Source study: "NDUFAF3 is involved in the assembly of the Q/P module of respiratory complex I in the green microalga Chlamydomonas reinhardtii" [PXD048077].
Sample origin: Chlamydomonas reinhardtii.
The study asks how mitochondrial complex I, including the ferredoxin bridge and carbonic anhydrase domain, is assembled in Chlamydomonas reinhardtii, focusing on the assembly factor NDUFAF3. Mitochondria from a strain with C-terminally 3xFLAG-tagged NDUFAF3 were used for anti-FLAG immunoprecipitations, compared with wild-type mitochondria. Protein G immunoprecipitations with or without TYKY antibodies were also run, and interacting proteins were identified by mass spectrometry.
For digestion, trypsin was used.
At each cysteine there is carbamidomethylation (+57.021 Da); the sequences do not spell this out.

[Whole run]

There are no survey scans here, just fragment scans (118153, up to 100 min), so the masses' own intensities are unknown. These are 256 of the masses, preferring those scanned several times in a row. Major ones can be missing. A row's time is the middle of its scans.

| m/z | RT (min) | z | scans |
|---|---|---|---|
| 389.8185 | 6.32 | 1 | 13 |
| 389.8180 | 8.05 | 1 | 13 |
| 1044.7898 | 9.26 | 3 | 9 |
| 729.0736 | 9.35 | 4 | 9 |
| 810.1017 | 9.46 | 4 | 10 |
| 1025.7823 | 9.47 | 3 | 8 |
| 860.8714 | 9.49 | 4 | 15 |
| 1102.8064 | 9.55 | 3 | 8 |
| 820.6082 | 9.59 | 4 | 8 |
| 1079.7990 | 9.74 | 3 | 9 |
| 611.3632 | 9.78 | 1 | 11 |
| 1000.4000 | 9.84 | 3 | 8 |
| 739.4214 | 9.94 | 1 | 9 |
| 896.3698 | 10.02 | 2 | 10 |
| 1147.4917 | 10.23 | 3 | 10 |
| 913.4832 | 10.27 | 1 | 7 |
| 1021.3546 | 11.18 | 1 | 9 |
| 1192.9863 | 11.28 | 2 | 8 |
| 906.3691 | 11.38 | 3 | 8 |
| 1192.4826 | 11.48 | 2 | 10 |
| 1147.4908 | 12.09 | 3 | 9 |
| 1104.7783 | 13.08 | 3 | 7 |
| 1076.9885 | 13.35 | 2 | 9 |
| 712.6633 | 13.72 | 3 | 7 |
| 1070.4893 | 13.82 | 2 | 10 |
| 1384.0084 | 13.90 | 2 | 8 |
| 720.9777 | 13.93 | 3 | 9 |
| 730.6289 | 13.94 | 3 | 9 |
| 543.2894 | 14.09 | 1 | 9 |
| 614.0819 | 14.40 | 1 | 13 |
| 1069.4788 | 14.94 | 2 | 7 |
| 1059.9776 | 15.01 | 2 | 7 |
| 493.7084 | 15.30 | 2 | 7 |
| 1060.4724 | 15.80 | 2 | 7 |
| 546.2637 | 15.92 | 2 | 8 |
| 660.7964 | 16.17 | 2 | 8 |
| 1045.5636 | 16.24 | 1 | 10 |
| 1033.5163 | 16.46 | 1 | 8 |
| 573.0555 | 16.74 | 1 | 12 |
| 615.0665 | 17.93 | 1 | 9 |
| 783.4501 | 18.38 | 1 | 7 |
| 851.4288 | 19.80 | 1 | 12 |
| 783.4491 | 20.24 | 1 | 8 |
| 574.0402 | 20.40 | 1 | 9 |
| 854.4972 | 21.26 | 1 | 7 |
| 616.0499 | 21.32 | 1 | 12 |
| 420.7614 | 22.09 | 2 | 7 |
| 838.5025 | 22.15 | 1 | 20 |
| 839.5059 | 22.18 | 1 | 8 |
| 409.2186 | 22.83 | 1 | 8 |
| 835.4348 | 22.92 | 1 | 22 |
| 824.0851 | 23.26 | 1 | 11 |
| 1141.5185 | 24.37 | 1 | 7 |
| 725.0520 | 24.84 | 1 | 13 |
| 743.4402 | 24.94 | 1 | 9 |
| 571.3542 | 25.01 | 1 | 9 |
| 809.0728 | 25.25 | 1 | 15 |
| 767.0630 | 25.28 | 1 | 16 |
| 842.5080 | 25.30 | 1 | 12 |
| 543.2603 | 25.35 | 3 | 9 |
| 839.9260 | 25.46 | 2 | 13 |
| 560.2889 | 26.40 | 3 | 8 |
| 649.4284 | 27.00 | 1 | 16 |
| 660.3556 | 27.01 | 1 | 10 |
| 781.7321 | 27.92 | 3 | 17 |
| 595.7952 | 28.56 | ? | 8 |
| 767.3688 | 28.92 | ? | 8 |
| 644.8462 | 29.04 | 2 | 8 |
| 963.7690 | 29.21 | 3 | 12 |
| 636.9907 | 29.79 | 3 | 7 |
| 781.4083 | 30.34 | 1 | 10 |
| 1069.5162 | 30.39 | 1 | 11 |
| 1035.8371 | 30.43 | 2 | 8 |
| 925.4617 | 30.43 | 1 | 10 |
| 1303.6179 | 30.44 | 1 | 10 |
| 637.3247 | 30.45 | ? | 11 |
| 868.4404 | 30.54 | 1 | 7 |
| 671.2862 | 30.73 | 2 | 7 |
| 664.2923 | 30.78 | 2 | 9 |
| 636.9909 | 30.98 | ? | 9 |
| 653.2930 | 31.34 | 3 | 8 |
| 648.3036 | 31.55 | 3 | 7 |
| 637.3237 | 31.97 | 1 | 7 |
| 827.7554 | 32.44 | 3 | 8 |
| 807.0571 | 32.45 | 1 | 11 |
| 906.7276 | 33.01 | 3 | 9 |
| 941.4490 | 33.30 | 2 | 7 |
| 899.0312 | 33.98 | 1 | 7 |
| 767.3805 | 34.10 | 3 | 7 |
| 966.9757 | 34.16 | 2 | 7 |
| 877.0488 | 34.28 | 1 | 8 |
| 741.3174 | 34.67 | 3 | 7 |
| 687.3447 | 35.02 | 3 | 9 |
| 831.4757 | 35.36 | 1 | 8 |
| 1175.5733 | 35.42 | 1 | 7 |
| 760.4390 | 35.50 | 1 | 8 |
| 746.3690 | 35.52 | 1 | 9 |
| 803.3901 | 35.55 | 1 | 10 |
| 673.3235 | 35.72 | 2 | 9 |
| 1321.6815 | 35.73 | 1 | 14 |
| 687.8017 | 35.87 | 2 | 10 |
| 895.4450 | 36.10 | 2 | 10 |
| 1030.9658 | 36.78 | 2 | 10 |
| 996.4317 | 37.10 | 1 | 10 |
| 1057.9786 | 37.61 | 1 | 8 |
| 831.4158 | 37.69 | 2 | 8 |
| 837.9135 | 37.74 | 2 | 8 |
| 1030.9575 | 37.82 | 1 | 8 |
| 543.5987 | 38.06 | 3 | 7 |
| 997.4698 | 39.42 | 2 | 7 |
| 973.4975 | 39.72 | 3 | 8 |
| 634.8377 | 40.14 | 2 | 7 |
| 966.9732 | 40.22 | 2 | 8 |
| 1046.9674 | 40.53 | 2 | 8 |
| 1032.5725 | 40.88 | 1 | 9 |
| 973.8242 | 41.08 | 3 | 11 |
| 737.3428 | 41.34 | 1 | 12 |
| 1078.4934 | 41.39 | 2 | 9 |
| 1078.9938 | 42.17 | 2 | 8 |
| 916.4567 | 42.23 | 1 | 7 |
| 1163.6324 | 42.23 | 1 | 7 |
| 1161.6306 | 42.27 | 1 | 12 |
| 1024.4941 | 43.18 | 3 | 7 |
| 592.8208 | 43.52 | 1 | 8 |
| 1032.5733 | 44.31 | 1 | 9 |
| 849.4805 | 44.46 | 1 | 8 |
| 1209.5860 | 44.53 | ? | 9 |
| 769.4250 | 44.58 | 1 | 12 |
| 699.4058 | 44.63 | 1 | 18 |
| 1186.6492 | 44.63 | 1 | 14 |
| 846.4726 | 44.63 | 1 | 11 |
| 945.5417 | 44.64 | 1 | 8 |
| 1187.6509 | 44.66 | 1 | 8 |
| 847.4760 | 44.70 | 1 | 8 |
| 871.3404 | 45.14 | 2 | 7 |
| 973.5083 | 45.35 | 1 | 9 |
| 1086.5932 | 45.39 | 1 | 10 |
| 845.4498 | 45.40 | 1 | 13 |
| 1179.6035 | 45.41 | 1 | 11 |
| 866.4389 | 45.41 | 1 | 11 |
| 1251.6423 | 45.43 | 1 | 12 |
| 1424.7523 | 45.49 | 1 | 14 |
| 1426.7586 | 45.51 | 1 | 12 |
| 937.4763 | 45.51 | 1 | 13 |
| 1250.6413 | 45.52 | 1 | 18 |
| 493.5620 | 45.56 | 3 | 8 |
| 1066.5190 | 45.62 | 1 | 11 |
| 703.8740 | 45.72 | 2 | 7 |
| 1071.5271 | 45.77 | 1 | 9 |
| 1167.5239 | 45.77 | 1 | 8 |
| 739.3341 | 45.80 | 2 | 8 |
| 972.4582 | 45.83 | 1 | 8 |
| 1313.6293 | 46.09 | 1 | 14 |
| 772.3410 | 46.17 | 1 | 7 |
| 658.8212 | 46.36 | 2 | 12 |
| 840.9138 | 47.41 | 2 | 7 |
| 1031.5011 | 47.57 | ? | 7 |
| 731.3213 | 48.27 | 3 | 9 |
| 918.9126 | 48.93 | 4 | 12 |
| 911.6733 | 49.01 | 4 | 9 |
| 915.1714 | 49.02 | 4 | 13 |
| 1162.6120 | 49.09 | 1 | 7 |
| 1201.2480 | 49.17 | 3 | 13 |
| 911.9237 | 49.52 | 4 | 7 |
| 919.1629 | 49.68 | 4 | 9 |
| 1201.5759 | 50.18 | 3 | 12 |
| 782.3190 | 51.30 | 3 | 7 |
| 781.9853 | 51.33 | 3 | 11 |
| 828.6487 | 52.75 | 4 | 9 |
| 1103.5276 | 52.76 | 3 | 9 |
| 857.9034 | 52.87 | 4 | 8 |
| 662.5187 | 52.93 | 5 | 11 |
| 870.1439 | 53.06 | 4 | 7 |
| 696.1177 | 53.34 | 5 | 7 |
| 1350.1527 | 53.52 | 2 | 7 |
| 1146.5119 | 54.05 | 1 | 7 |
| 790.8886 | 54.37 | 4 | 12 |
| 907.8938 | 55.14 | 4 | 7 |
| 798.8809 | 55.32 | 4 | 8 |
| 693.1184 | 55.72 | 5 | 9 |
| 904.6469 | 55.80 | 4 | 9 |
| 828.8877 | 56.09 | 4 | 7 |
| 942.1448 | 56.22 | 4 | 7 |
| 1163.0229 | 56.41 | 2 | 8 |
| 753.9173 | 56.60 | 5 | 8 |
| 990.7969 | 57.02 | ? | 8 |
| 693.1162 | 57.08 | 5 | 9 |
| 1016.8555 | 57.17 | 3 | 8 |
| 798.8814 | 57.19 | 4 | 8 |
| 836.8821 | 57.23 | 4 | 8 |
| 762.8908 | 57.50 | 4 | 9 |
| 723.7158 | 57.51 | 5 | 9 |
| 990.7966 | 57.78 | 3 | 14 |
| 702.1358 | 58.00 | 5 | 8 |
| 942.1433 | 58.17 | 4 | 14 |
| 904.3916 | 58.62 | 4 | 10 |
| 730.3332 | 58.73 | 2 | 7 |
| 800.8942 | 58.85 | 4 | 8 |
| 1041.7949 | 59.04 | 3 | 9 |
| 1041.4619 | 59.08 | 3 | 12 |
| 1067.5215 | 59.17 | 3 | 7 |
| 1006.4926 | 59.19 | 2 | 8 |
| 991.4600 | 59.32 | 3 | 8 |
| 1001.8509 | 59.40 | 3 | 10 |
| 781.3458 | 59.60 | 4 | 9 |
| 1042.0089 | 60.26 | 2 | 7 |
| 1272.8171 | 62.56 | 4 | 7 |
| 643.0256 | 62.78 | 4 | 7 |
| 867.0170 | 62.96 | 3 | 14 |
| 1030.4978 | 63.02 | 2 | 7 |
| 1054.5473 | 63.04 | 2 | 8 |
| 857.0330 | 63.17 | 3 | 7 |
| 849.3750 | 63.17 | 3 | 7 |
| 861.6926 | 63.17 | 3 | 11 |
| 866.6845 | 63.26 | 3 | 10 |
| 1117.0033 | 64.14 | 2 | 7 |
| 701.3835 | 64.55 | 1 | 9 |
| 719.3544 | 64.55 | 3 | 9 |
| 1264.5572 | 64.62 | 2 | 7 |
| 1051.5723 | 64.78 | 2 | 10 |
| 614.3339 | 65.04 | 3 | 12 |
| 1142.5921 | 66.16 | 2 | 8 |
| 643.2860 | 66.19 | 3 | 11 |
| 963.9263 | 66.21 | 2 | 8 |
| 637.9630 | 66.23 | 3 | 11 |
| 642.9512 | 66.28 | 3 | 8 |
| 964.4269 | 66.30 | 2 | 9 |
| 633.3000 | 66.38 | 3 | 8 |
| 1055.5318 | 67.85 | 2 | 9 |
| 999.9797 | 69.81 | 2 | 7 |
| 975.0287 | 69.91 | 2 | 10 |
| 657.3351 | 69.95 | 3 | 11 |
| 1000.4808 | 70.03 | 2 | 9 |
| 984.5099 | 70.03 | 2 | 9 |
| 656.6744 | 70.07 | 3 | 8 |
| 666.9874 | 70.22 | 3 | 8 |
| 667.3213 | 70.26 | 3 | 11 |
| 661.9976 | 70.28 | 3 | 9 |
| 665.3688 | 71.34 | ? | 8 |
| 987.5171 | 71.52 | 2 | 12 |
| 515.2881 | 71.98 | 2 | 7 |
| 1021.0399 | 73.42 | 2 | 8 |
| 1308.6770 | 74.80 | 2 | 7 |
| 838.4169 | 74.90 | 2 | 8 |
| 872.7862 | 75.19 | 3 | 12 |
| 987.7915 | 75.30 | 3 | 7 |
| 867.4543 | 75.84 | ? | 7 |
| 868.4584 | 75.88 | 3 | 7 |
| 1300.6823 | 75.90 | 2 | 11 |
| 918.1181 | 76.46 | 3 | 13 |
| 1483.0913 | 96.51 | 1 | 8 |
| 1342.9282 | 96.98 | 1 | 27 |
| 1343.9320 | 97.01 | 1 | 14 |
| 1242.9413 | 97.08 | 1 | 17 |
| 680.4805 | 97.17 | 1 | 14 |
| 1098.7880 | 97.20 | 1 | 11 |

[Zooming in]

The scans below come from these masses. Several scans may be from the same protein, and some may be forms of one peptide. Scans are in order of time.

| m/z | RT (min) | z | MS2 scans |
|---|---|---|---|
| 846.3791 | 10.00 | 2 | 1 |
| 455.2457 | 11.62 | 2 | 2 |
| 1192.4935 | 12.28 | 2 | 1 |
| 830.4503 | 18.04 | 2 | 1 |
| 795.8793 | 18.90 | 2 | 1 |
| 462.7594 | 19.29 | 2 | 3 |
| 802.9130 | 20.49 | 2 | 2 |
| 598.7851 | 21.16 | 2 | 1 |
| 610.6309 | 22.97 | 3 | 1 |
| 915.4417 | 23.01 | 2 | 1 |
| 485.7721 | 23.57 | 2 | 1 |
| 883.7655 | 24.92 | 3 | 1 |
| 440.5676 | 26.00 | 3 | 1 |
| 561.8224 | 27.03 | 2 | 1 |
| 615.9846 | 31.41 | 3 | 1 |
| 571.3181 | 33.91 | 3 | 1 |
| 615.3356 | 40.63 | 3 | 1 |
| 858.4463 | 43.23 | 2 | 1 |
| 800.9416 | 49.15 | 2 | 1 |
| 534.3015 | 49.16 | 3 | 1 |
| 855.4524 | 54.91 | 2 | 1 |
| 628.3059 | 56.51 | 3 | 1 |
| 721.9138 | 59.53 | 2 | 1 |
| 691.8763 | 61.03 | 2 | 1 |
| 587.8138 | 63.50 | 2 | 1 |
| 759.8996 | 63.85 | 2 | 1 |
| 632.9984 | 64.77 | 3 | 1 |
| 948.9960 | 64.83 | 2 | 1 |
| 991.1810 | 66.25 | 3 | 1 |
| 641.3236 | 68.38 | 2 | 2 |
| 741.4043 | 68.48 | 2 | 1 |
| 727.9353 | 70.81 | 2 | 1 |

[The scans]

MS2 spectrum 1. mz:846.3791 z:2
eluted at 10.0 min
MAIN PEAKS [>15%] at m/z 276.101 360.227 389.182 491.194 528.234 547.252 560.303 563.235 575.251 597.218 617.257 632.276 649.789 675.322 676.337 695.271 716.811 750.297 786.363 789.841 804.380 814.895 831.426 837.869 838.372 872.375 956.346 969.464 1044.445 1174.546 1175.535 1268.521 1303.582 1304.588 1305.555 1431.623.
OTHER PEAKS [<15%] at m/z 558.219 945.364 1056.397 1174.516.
Fragment annotation: 360.227 (y4); 389.182 (b3); 547.252 (a5); 558.219 (b5-NH3); 560.303 (y6); 575.251 (b5); 632.276 (b6); 675.322 (y7); 786.363 (y8-H2O); 789.841 (y15 2+); 804.380 (y8); 837.869 (prec-NH3 2+); 1174.546 (y12); 1303.582 (y13); 1431.623 (y14)
Match: LM(ox)QEGGQQEDEAAAAK (firm)

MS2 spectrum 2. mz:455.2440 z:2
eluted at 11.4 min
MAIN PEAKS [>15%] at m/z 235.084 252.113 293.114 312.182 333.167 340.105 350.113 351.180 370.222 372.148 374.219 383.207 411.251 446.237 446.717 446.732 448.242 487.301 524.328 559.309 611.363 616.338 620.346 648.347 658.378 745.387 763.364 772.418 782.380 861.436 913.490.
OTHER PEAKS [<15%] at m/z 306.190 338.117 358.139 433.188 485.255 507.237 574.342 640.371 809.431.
Fragment annotation: 235.084 (b2-NH3); 252.113 (b2); 333.167 (b3-H2O); 351.180 (b3); 446.237 (prec-H2O 2+); 446.732 (prec-NH3 2+); 559.309 (y5); 640.371 (y6-H2O); 648.347 (b6); 658.378 (y6); 763.364 (b7); 772.418 (y7)
Match: HNVPSLDK (firm)

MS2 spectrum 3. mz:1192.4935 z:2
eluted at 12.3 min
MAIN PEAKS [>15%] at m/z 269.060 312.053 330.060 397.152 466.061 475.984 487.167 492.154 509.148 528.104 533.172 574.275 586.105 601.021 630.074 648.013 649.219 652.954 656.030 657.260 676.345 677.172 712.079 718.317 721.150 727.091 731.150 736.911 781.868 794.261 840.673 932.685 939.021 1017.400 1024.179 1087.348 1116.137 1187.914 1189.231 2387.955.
Fragment annotation: -
Match: unidentified

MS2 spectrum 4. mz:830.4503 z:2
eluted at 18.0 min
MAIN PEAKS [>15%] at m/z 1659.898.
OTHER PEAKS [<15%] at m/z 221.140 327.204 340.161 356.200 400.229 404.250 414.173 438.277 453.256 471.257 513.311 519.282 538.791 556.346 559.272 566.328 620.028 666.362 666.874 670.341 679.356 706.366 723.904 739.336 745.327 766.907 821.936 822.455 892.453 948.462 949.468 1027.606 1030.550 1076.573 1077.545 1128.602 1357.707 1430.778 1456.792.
Fragment annotation: 327.204 (int(ALAA)); 400.229 (b5); 404.250 (y4); 453.256 (b6-H2O); 471.257 (b6); 519.282 (y5); 538.791 (y10 2+); 566.328 (b7-H2O); 666.362 (y13 2+); 670.341 (b14-H2O 2+); 679.356 (b14 2+); 821.936 (prec-NH3 2+); 948.462 (y9); 1076.573 (y10); 1357.707 (b14); 1456.792 (b15); 1659.898 (prec)
Match: GSALAAIKGEKDDTVGK (firm)

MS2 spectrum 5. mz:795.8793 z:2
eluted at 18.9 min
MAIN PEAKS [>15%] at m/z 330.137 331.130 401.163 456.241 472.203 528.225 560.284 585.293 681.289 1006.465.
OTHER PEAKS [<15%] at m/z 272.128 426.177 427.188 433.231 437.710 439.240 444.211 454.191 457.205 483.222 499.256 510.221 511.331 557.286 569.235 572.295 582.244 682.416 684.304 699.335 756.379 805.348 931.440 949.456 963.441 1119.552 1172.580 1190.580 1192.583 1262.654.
Fragment annotation: 401.163 (b4); 437.710 (y9-H2O 2+); 444.211 (a5); 454.191 (b5-H2O); 472.203 (b5); 560.284 (y12 2+); 585.293 (b6); 699.335 (b8); 931.440 (y10-H2O); 949.456 (y10); 1006.465 (y11); 1119.552 (y12); 1172.580 (y13-H2O); 1190.580 (y13)
Match: AEEAAIGGPITSSGGHH (good)

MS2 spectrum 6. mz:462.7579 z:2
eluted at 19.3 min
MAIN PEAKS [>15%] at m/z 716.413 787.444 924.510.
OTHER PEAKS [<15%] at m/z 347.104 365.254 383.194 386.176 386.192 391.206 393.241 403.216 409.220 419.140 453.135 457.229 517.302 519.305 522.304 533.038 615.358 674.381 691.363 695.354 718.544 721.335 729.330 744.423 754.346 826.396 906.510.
Fragment annotation: 386.192 (y3-NH3); 391.206 (b4-H2O); 403.216 (y3); 409.220 (b4); 522.304 (b5); 615.358 (y5); 716.413 (y6); 787.444 (y7); 924.510 (prec)
Match: HATVLPMR (firm)

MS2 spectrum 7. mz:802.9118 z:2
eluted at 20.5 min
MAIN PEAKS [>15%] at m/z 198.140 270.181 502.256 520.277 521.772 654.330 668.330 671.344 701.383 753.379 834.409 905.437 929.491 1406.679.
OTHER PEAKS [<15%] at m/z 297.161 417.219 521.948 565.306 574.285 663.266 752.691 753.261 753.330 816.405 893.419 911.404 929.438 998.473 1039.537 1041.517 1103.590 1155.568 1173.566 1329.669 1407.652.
Fragment annotation: 270.181 (b3); 502.256 (y4); 520.277 (y9-H2O 2+); 668.330 (y11 2+); 701.383 (y6); 753.379 (y13 2+); 816.405 (y7); 929.491 (y8); 1039.537 (y9-H2O); 1103.590 (b10); 1155.568 (y10-NH3); 1329.669 (b12); 1406.679 (y12)
Match: VVAYDQIDKAPEEK (firm)

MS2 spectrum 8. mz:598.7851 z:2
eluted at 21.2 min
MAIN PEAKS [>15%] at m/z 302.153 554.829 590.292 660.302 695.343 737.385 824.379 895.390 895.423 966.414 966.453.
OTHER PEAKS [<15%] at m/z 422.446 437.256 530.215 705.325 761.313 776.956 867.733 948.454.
Fragment annotation: 302.153 (b3); 437.256 (y3); 695.343 (y5); 824.379 (y6); 895.423 (y7); 948.454 (y8-H2O); 966.453 (y8)
Match: MVAAEEEYVR (firm)

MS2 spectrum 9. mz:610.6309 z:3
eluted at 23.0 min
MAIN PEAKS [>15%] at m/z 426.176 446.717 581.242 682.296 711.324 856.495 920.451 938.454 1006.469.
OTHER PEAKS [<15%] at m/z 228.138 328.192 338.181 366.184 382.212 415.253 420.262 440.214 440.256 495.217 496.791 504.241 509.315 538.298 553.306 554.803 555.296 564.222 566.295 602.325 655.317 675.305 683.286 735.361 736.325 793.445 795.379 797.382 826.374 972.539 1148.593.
Relative to scan 5, this peptide measures about 239.13 Da heavier. The peaks in common include scan 5's y11. Moved by the same mass: that scan's b5 to 711.324 (b7 here), b8 to 938.454 (b10 here).
Fragment annotation: 440.214 (b4); 446.717 (y9 2+); 581.242 (y6); 682.296 (y7); 711.324 (b7); 795.379 (y8); 920.451 (b10-H2O); 938.454 (b10); 1006.469 (y11); 1148.593 (b12)
Match: (pyro)-QKAEEAAIGGPITSSGGHH (good)

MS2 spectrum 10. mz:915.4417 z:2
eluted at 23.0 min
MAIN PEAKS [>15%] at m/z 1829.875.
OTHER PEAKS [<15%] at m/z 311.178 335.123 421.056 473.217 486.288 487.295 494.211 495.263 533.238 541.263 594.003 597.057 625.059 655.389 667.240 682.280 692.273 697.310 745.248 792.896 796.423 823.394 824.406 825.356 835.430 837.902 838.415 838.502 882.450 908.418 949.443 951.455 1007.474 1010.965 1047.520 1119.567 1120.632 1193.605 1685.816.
Against scan 5, the neutral mass is about 239.12 Da heavier. The peaks in common include scan 5's y10 and y12. Shifted by that mass: that scan's b6 to 824.406 (b8 here).
Fragment annotation: 494.211 (y5); 682.280 (y7); 824.406 (b8); 837.902 (b18 2+); 949.443 (y10); 1119.567 (y12); 1829.875 (prec)
Match: (pyro)-QKAEEAAIGGPITSSGGHH (good)

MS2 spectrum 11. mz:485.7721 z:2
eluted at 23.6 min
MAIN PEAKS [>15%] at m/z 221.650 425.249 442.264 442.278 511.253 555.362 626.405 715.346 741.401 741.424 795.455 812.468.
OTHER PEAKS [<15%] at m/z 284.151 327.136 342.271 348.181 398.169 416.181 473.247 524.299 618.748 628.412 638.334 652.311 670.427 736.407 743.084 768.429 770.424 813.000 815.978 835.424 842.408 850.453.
Fragment annotation: 327.136 (b4-H2O); 398.169 (b5-H2O); 416.181 (b5); 425.249 (y4-NH3); 442.278 (y4); 511.253 (b6-H2O); 555.362 (y5); 626.405 (y6); 741.424 (y7); 812.468 (y8)
Match: SAADALPAVR (firm)

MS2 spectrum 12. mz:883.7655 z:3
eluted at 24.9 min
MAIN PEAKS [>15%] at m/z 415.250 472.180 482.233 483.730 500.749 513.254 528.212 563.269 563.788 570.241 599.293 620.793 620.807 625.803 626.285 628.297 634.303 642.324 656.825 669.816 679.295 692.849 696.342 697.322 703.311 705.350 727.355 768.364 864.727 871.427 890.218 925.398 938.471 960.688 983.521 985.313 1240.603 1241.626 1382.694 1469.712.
Fragment annotation: 563.269 (y12-H2O 2+); 620.807 (y13 2+); 626.285 (b7); 697.322 (b8); 727.355 (y16 2+); 768.364 (b9); 983.521 (y11); 1240.603 (y13); 1382.694 (y15)
Match: GGQPQSAAAGSAAAAAAAPCPSTAAAAPAAR (tentative)

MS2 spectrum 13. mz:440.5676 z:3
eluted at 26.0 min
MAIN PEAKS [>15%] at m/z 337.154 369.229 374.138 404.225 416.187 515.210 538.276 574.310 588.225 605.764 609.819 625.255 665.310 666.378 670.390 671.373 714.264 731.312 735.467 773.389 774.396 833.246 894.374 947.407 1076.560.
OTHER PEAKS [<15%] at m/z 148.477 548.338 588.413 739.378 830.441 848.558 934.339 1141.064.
Fragment annotation: 574.310 (y10 2+); 588.413 (y5); 609.819 (y11 2+); 714.264 (b7-H2O); 735.467 (y6); 1076.560 (y9)
Match: TAAEN(-nh3)DFVTLKK (speculative)

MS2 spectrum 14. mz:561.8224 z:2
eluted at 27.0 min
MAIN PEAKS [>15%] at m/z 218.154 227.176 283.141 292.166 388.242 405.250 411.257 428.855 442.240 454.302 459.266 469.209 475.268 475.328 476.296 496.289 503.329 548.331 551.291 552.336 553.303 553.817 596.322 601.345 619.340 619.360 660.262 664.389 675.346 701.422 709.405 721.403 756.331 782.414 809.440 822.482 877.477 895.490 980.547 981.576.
Fragment annotation: 283.141 (b4-H2O); 442.240 (y4-NH3); 459.266 (y4); 553.303 (prec-NH3 2+); 596.322 (y5); 664.389 (b7); 709.405 (y6); 721.403 (b8); 822.482 (y7); 980.547 (y9)
Match: AASALLHGLNR (firm)

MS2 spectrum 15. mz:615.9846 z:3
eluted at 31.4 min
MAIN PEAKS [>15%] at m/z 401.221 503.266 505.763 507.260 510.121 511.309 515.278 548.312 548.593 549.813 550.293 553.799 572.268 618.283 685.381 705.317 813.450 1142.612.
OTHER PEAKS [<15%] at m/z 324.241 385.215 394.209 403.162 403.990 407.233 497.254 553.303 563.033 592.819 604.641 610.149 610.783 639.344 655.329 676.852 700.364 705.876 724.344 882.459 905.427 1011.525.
Fragment annotation: 407.233 (b7 2+); 503.266 (y4); 505.763 (b9-H2O 2+); 572.268 (y10-H2O 2+); 618.283 (y5); 685.381 (b6); 705.317 (y6); 813.450 (b7); 905.427 (y8); 1011.525 (b9-NH3)
Match: KQISN(deam)LQQSISDAEQR (tentative) / KQ(deam)ISNLQQSISDAEQR (speculative) / KQISNLQ(deam)QSISDAEQR (speculative)

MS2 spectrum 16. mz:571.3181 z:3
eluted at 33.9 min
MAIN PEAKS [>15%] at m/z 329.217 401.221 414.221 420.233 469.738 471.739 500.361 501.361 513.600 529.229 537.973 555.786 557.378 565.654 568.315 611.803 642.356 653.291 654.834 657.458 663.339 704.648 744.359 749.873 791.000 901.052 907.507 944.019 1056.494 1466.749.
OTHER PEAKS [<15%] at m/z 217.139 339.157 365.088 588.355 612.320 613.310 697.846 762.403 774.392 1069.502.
Fragment annotation: 329.217 (b3); 414.221 (b9 2+); 471.739 (b10 2+); 500.361 (y4); 557.378 (y5); 565.654 (prec-NH3 3+); 654.834 (b14-NH3 2+); 663.339 (b14 2+); 1056.494 (b11)
Match: KSLGQGQAGDNVGLLVR (good)

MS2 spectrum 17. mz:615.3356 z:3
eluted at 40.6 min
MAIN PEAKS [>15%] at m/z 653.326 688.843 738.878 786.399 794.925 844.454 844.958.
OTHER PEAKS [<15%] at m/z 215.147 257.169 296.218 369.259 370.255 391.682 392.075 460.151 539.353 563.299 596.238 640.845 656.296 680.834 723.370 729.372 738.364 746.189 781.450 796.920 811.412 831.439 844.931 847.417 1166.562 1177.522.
Fragment annotation: 539.353 (b6); 688.843 (y12 2+); 729.372 (y13-H2O 2+); 738.364 (y13 2+); 786.399 (y14-NH3 2+); 794.925 (y14 2+); 844.454 (y15 2+); 844.958 (y15 2+ iso1); 847.417 (y7)
Match: GVVLVATSNRPPDDLYK (good)

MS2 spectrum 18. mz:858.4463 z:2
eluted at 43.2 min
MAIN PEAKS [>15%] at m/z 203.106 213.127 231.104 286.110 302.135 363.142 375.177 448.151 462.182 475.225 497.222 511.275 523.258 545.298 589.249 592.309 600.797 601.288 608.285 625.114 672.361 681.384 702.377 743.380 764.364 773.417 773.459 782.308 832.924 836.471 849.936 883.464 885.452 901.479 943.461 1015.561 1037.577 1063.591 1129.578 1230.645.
Fragment annotation: 203.106 (a2); 302.135 (b3); 672.361 (y13 2+); 702.377 (y7); 773.417 (y8); 849.936 (prec-NH3 2+); 883.464 (y9-H2O); 901.479 (y9); 943.461 (b9); 1129.578 (y11); 1230.645 (y12)
Match: TEAALTDLQAGADAQLK (good)

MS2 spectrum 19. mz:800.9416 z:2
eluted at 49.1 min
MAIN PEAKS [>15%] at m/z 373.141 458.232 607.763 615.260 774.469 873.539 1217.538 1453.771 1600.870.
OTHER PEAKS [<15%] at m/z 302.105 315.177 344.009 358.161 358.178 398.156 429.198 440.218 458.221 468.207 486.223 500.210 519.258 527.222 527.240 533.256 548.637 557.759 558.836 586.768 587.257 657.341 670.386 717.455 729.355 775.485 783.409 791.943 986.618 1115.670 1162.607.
Fragment annotation: 358.161 (int(EDI)); 373.141 (b4); 468.207 (b5-H2O); 486.223 (b5); 615.260 (b6); 717.455 (y6); 774.469 (y7); 791.943 (prec-H2O 2+); 873.539 (y8); 986.618 (y9); 1115.670 (y10); 1600.870 (prec)
Match: AGEDIEIVGLKDTIK (good)

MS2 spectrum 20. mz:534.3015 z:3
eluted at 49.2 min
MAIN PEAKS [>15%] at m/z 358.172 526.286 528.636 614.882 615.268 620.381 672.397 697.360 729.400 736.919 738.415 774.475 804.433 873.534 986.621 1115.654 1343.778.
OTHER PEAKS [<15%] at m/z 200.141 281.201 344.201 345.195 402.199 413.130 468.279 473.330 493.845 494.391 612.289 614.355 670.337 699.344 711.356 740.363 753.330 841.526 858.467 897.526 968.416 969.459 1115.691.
The same neutral mass as scan 19, in a different charge state and at about the same time. Shared peaks include scan 19's b6, y7, y8, y9 and y10.
Fragment annotation: 614.882 (y11 2+); 615.268 (b6); 672.397 (y12 2+); 736.919 (y13 2+); 774.475 (y7); 873.534 (y8); 986.621 (y9); 1115.654 (y10); 1343.778 (y12)
Match: AGEDIEIVGLKDTIK (firm)

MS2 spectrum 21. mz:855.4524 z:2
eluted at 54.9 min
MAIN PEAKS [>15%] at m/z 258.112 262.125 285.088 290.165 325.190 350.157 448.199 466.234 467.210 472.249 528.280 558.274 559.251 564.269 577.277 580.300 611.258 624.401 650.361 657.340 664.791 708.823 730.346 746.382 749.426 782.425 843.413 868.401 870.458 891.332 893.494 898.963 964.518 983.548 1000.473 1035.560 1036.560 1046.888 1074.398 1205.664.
Fragment annotation: 466.234 (y4); 558.274 (b6-H2O); 559.251 (b6-NH3); 650.361 (y6); 657.340 (b7-H2O); 746.382 (b8); 749.426 (y7); 893.494 (y9); 964.518 (y10); 1035.560 (y11); 1205.664 (y13)
Match: FAASQAVAAGSVALGYAR (good)

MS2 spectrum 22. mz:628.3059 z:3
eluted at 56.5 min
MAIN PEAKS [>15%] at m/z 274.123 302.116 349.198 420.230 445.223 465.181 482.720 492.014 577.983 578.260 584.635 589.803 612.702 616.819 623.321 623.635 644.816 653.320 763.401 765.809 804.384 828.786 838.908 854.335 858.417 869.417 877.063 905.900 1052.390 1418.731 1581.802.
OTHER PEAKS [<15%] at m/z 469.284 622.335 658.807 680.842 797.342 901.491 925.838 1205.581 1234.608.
Fragment annotation: 274.123 (a2); 302.116 (b2); 420.230 (y4); 465.181 (b3); 578.260 (b4); 644.816 (y11-NH3 2+); 653.320 (y11 2+); 763.401 (y7); 1418.731 (y12); 1581.802 (y13)
Match: DWYLQREEETLAMAK (good)

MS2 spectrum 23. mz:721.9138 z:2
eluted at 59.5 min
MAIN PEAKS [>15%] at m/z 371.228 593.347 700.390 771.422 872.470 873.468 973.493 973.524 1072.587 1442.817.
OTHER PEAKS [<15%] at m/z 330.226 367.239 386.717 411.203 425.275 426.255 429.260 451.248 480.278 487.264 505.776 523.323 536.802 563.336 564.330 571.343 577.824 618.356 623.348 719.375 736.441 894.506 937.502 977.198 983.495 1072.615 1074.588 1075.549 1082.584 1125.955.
Fragment annotation: 371.228 (b4); 487.264 (y8 2+); 536.802 (y9 2+); 563.336 (y4); 571.343 (b6); 593.347 (y10 2+); 700.390 (y5); 771.422 (y6); 872.470 (y7); 973.524 (y8); 1072.587 (y9); 1442.817 (prec)
Match: SGLLVTTAHLFQR (firm)

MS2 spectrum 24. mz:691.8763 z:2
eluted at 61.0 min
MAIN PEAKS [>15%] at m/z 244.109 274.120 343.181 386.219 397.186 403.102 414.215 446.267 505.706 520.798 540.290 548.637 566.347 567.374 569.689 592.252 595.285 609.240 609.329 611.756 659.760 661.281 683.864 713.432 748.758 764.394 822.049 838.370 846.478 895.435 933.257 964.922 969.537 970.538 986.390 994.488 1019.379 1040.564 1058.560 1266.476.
Fragment annotation: 244.109 (b2); 343.181 (b3); 386.219 (a4); 414.215 (b4); 446.267 (y4); 520.798 (y10 2+); 969.537 (y9); 1040.564 (y10)
Match: WGVAPSPLETLGR (good)

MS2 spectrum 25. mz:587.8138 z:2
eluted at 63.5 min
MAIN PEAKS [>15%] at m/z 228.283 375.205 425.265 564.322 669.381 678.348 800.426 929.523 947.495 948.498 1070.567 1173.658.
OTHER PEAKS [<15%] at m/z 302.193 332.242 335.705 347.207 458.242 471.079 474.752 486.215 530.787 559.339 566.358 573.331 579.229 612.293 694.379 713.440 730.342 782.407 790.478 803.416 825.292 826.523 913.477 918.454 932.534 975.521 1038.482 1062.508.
Fragment annotation: 347.207 (a3); 375.205 (b3); 425.265 (y3); 530.787 (y8 2+); 669.381 (y5); 800.426 (y6); 947.495 (y7)
Match: NLFMPFIHR (firm)

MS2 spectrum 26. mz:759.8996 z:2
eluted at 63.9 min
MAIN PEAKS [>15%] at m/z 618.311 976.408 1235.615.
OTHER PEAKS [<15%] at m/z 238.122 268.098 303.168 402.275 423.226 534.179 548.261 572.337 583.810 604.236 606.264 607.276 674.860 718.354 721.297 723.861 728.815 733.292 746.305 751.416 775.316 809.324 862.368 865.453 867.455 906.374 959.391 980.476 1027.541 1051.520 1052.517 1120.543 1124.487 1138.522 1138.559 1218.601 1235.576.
Fragment annotation: 402.275 (y4); 618.311 (y11 2+); 674.860 (y12 2+); 751.416 (y6); 865.453 (y7); 980.476 (y8); 1051.520 (y9); 1052.517 (y9 iso1); 1120.543 (y10-H2O); 1138.559 (y10); 1218.601 (y11-NH3); 1235.615 (y11)
Match: LGIPSADNYWAAIK (firm)

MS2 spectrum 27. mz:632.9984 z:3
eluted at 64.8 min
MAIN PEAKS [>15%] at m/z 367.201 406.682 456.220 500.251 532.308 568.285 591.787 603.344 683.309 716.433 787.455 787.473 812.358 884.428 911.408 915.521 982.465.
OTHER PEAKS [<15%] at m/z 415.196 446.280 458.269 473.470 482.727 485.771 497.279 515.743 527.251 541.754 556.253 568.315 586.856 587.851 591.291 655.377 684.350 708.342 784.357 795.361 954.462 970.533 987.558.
Fragment annotation: 406.682 (b7 2+); 456.220 (b8 2+); 458.269 (y9 2+); 482.727 (b9-H2O 2+); 532.308 (y5); 568.285 (b5); 591.291 (b11 2+); 603.344 (y6); 683.309 (b6); 716.433 (y7); 784.357 (a7); 787.473 (y8); 812.358 (b7); 911.408 (b8); 915.521 (y9); 954.462 (a9); 982.465 (b9)
Match: ADRPQDEVAQAIASALNK (firm)

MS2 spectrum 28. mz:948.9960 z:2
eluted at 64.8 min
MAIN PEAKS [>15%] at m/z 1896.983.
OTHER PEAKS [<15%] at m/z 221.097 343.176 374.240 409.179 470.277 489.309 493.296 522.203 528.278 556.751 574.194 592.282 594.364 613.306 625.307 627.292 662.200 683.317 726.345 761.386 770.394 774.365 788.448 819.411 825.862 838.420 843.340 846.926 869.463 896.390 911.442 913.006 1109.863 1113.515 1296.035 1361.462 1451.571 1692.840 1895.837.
Fragment annotation: 343.176 (b3); 374.240 (y3); 683.317 (b6); 1896.983 (prec)
Match: ADRPQDEVAQAIASALNK (tentative)

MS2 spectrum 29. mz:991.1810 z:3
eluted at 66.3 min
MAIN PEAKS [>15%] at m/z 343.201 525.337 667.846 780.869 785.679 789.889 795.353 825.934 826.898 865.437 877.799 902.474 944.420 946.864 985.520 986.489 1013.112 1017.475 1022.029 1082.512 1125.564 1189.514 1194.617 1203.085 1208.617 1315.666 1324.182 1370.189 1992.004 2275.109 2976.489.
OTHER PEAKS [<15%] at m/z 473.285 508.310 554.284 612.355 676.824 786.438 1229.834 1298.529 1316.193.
Fragment annotation: 343.201 (y3); 508.310 (b5-NH3); 525.337 (b5); 865.437 (b10-NH3); 985.520 (prec-NH3 3+); 2275.109 (b26)
Match: LLAQVDGAGGGGGAGGGGPEAQQQQLLQLQPV (tentative)

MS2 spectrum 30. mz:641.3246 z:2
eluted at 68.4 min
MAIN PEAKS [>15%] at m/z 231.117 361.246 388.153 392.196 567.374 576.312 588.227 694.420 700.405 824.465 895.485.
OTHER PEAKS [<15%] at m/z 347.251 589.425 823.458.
Fragment annotation: 231.117 (a2); 361.246 (y3); 388.153 (b3); 588.227 (b5); 694.420 (y6); 823.458 (y7)
Match: (pyro)-QFEAEVYALTK (good)

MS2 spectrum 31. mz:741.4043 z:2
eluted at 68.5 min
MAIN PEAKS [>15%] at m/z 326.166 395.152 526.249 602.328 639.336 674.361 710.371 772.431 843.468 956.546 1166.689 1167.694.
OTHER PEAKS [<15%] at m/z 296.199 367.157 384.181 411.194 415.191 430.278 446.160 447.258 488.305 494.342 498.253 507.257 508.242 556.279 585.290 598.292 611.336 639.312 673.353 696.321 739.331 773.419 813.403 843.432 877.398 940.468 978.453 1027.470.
Fragment annotation: 395.152 (b4-H2O); 430.278 (y4); 498.253 (a5); 508.242 (b5-H2O); 526.249 (b5); 602.328 (y6); 611.336 (a6); 639.336 (b6); 673.353 (y7); 710.371 (b7); 772.431 (y8); 843.468 (y9); 956.546 (y10); 1166.689 (y12)
Match: EADPLLAVADGIAAR (firm)

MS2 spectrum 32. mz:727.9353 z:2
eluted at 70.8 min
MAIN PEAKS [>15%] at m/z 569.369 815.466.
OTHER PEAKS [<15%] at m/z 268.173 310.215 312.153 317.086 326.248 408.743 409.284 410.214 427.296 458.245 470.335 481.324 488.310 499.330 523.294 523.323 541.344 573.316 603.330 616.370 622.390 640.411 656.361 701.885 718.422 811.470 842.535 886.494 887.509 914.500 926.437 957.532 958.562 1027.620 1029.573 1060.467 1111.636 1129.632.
Fragment annotation: 326.248 (b3); 409.284 (b4-H2O); 427.296 (b4); 569.369 (b6); 622.390 (b7-H2O); 640.411 (b7); 718.422 (y6); 815.466 (y7); 886.494 (y8); 957.532 (y9); 1111.636 (y11-H2O); 1129.632 (y11)
Match: LLVTAAAPPVDLFK (good)
Probably co-isolated: GQLEANLLQVLEK, charge 2, m/z 727.91; its peaks: 488.310 (y4); 616.370 (y5); 842.535 (y7); 1027.620 (y9)

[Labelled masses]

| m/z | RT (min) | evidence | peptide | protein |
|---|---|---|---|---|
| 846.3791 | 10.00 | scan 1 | LM(ox)QEGGQQEDEAAAAK | Glyoxysomal processing protease, glyoxysomal (A0A2K3D6D8) |
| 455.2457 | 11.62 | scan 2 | HNVPSLDK | Uncharacterized protein (A8JHY4) |
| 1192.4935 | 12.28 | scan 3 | unknown | - |
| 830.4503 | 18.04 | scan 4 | GSALAAIKGEKDDTVGK | Elongation factor Tu (A0A2K3DML6) |
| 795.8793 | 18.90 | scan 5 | AEEAAIGGPITSSGGHH | Uncharacterized protein (A0A2K3DYZ8) |
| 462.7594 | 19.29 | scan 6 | HATVLPMR | Uncharacterized protein (A8JHY4) |
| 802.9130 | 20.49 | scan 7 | VVAYDQIDKAPEEK | Elongation factor Tu (A0A2K3DML6) |
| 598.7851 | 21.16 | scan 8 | MVAAEEEYVR | Uncharacterized protein (A8IHW6) |
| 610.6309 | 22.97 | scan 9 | (pyro)-QKAEEAAIGGPITSSGGHH | Uncharacterized protein (A0A2K3DYZ8) |
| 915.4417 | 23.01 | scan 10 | (pyro)-QKAEEAAIGGPITSSGGHH | Uncharacterized protein (A0A2K3DYZ8) |
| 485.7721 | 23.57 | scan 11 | SAADALPAVR | ATPase (A0A2K3CXV0) |
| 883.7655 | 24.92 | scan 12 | GGQPQSAAAGSAAAAAAAPCPSTAAAAPAAR (uncertain) | Glyoxysomal processing protease, glyoxysomal (A0A2K3D6D8), if the peptide is right |
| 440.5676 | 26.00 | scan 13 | TAAEN(-nh3)DFVTLKK (only a guess) | - |
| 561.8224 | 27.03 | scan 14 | AASALLHGLNR | Glyoxysomal processing protease, glyoxysomal (A0A2K3D6D8) |
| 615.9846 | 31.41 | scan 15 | KQISN(deam)LQQSISDAEQR (site uncertain) | - |
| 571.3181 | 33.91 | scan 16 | KSLGQGQAGDNVGLLVR | Elongation factor Tu (A0A2K3DML6) |
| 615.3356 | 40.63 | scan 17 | GVVLVATSNRPPDDLYK | ATPase (A0A2K3CXV0) |
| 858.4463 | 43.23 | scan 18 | TEAALTDLQAGADAQLK | Uncharacterized protein (A8IHW6) |
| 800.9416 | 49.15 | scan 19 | AGEDIEIVGLKDTIK | Elongation factor Tu (A0A2K3DML6) |
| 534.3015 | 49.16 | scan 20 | AGEDIEIVGLKDTIK | Elongation factor Tu (A0A2K3DML6) |
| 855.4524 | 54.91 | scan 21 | FAASQAVAAGSVALGYAR | Uncharacterized protein (A8IHW6) |
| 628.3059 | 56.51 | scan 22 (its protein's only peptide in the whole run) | DWYLQREEETLAMAK | Mitochondrial NADH:ubiquinone oxidoreductase 7.5 kDa subunit (Q6QIV4) (rests on one peptide) |
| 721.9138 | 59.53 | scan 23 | SGLLVTTAHLFQR | Glyoxysomal processing protease, glyoxysomal (A0A2K3D6D8) |
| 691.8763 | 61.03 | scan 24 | WGVAPSPLETLGR | Glyoxysomal processing protease, glyoxysomal (A0A2K3D6D8) |
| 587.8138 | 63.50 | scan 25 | NLFMPFIHR | ATPase (A0A2K3CXV0) |
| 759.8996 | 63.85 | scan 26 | LGIPSADNYWAAIK | Uncharacterized protein (A8JBX4) |
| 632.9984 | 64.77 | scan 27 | ADRPQDEVAQAIASALNK | adenylate kinase (A0A2K3D5Q3) |
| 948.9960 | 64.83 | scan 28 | ADRPQDEVAQAIASALNK (uncertain) | adenylate kinase (A0A2K3D5Q3), if the peptide is right |
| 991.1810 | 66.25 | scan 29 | LLAQVDGAGGGGGAGGGGPEAQQQQLLQLQPV (uncertain) | Glyoxysomal processing protease, glyoxysomal (A0A2K3D6D8), if the peptide is right |
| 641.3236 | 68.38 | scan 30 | (pyro)-QFEAEVYALTK | Elongation factor Tu (A0A2K3DML6) |
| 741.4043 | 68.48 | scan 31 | EADPLLAVADGIAAR | ATPase (A0A2K3CXV0) |
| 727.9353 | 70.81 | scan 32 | LLVTAAAPPVDLFK | ATPase (A0A2K3CXV0) |

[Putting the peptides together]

- Scans 1, 14, 23 and 24: 4 peptides of Glyoxysomal processing protease, glyoxysomal (CHLRE_12g548200v5, A0A2K3D6D8). These scans cover residues 119-129, 705-717, 818-830 and 1062-1077 of its 1249 residues. Scans 12 and 29 may belong here too.
- Scans 2 and 6: 2 peptides of Uncharacterized protein (CHLRE_12g516450v5, A8JHY4). These scans cover residues 45-60 of its 229 residues.
- Scans 4, 7, 16, 19, 20 and 30: 5 peptides of Elongation factor Tu (CHLRE_06g259150v5, A0A2K3DML6). These scans cover residues 92-105, 221-237, 290-304, 315-331 and 355-365 of its 445 residues.
- Scans 5, 9 and 10: 2 peptides of Uncharacterized protein (CHLRE_03g206450v5, A0A2K3DYZ8). These scans cover residues 46-64 of its 64 residues.
- Scans 8, 18 and 21: 3 peptides of Uncharacterized protein (CHLRE_10g444800v5, A8IHW6). These scans cover residues 30-64 and 175-184 of its 259 residues.
- Scans 11, 17, 25, 31 and 32: 5 peptides of ATPase (CHLRE_14g619350v5, A0A2K3CXV0). These scans cover residues 209-218, 269-283, 314-330, 336-344 and 501-514 of its 591 residues.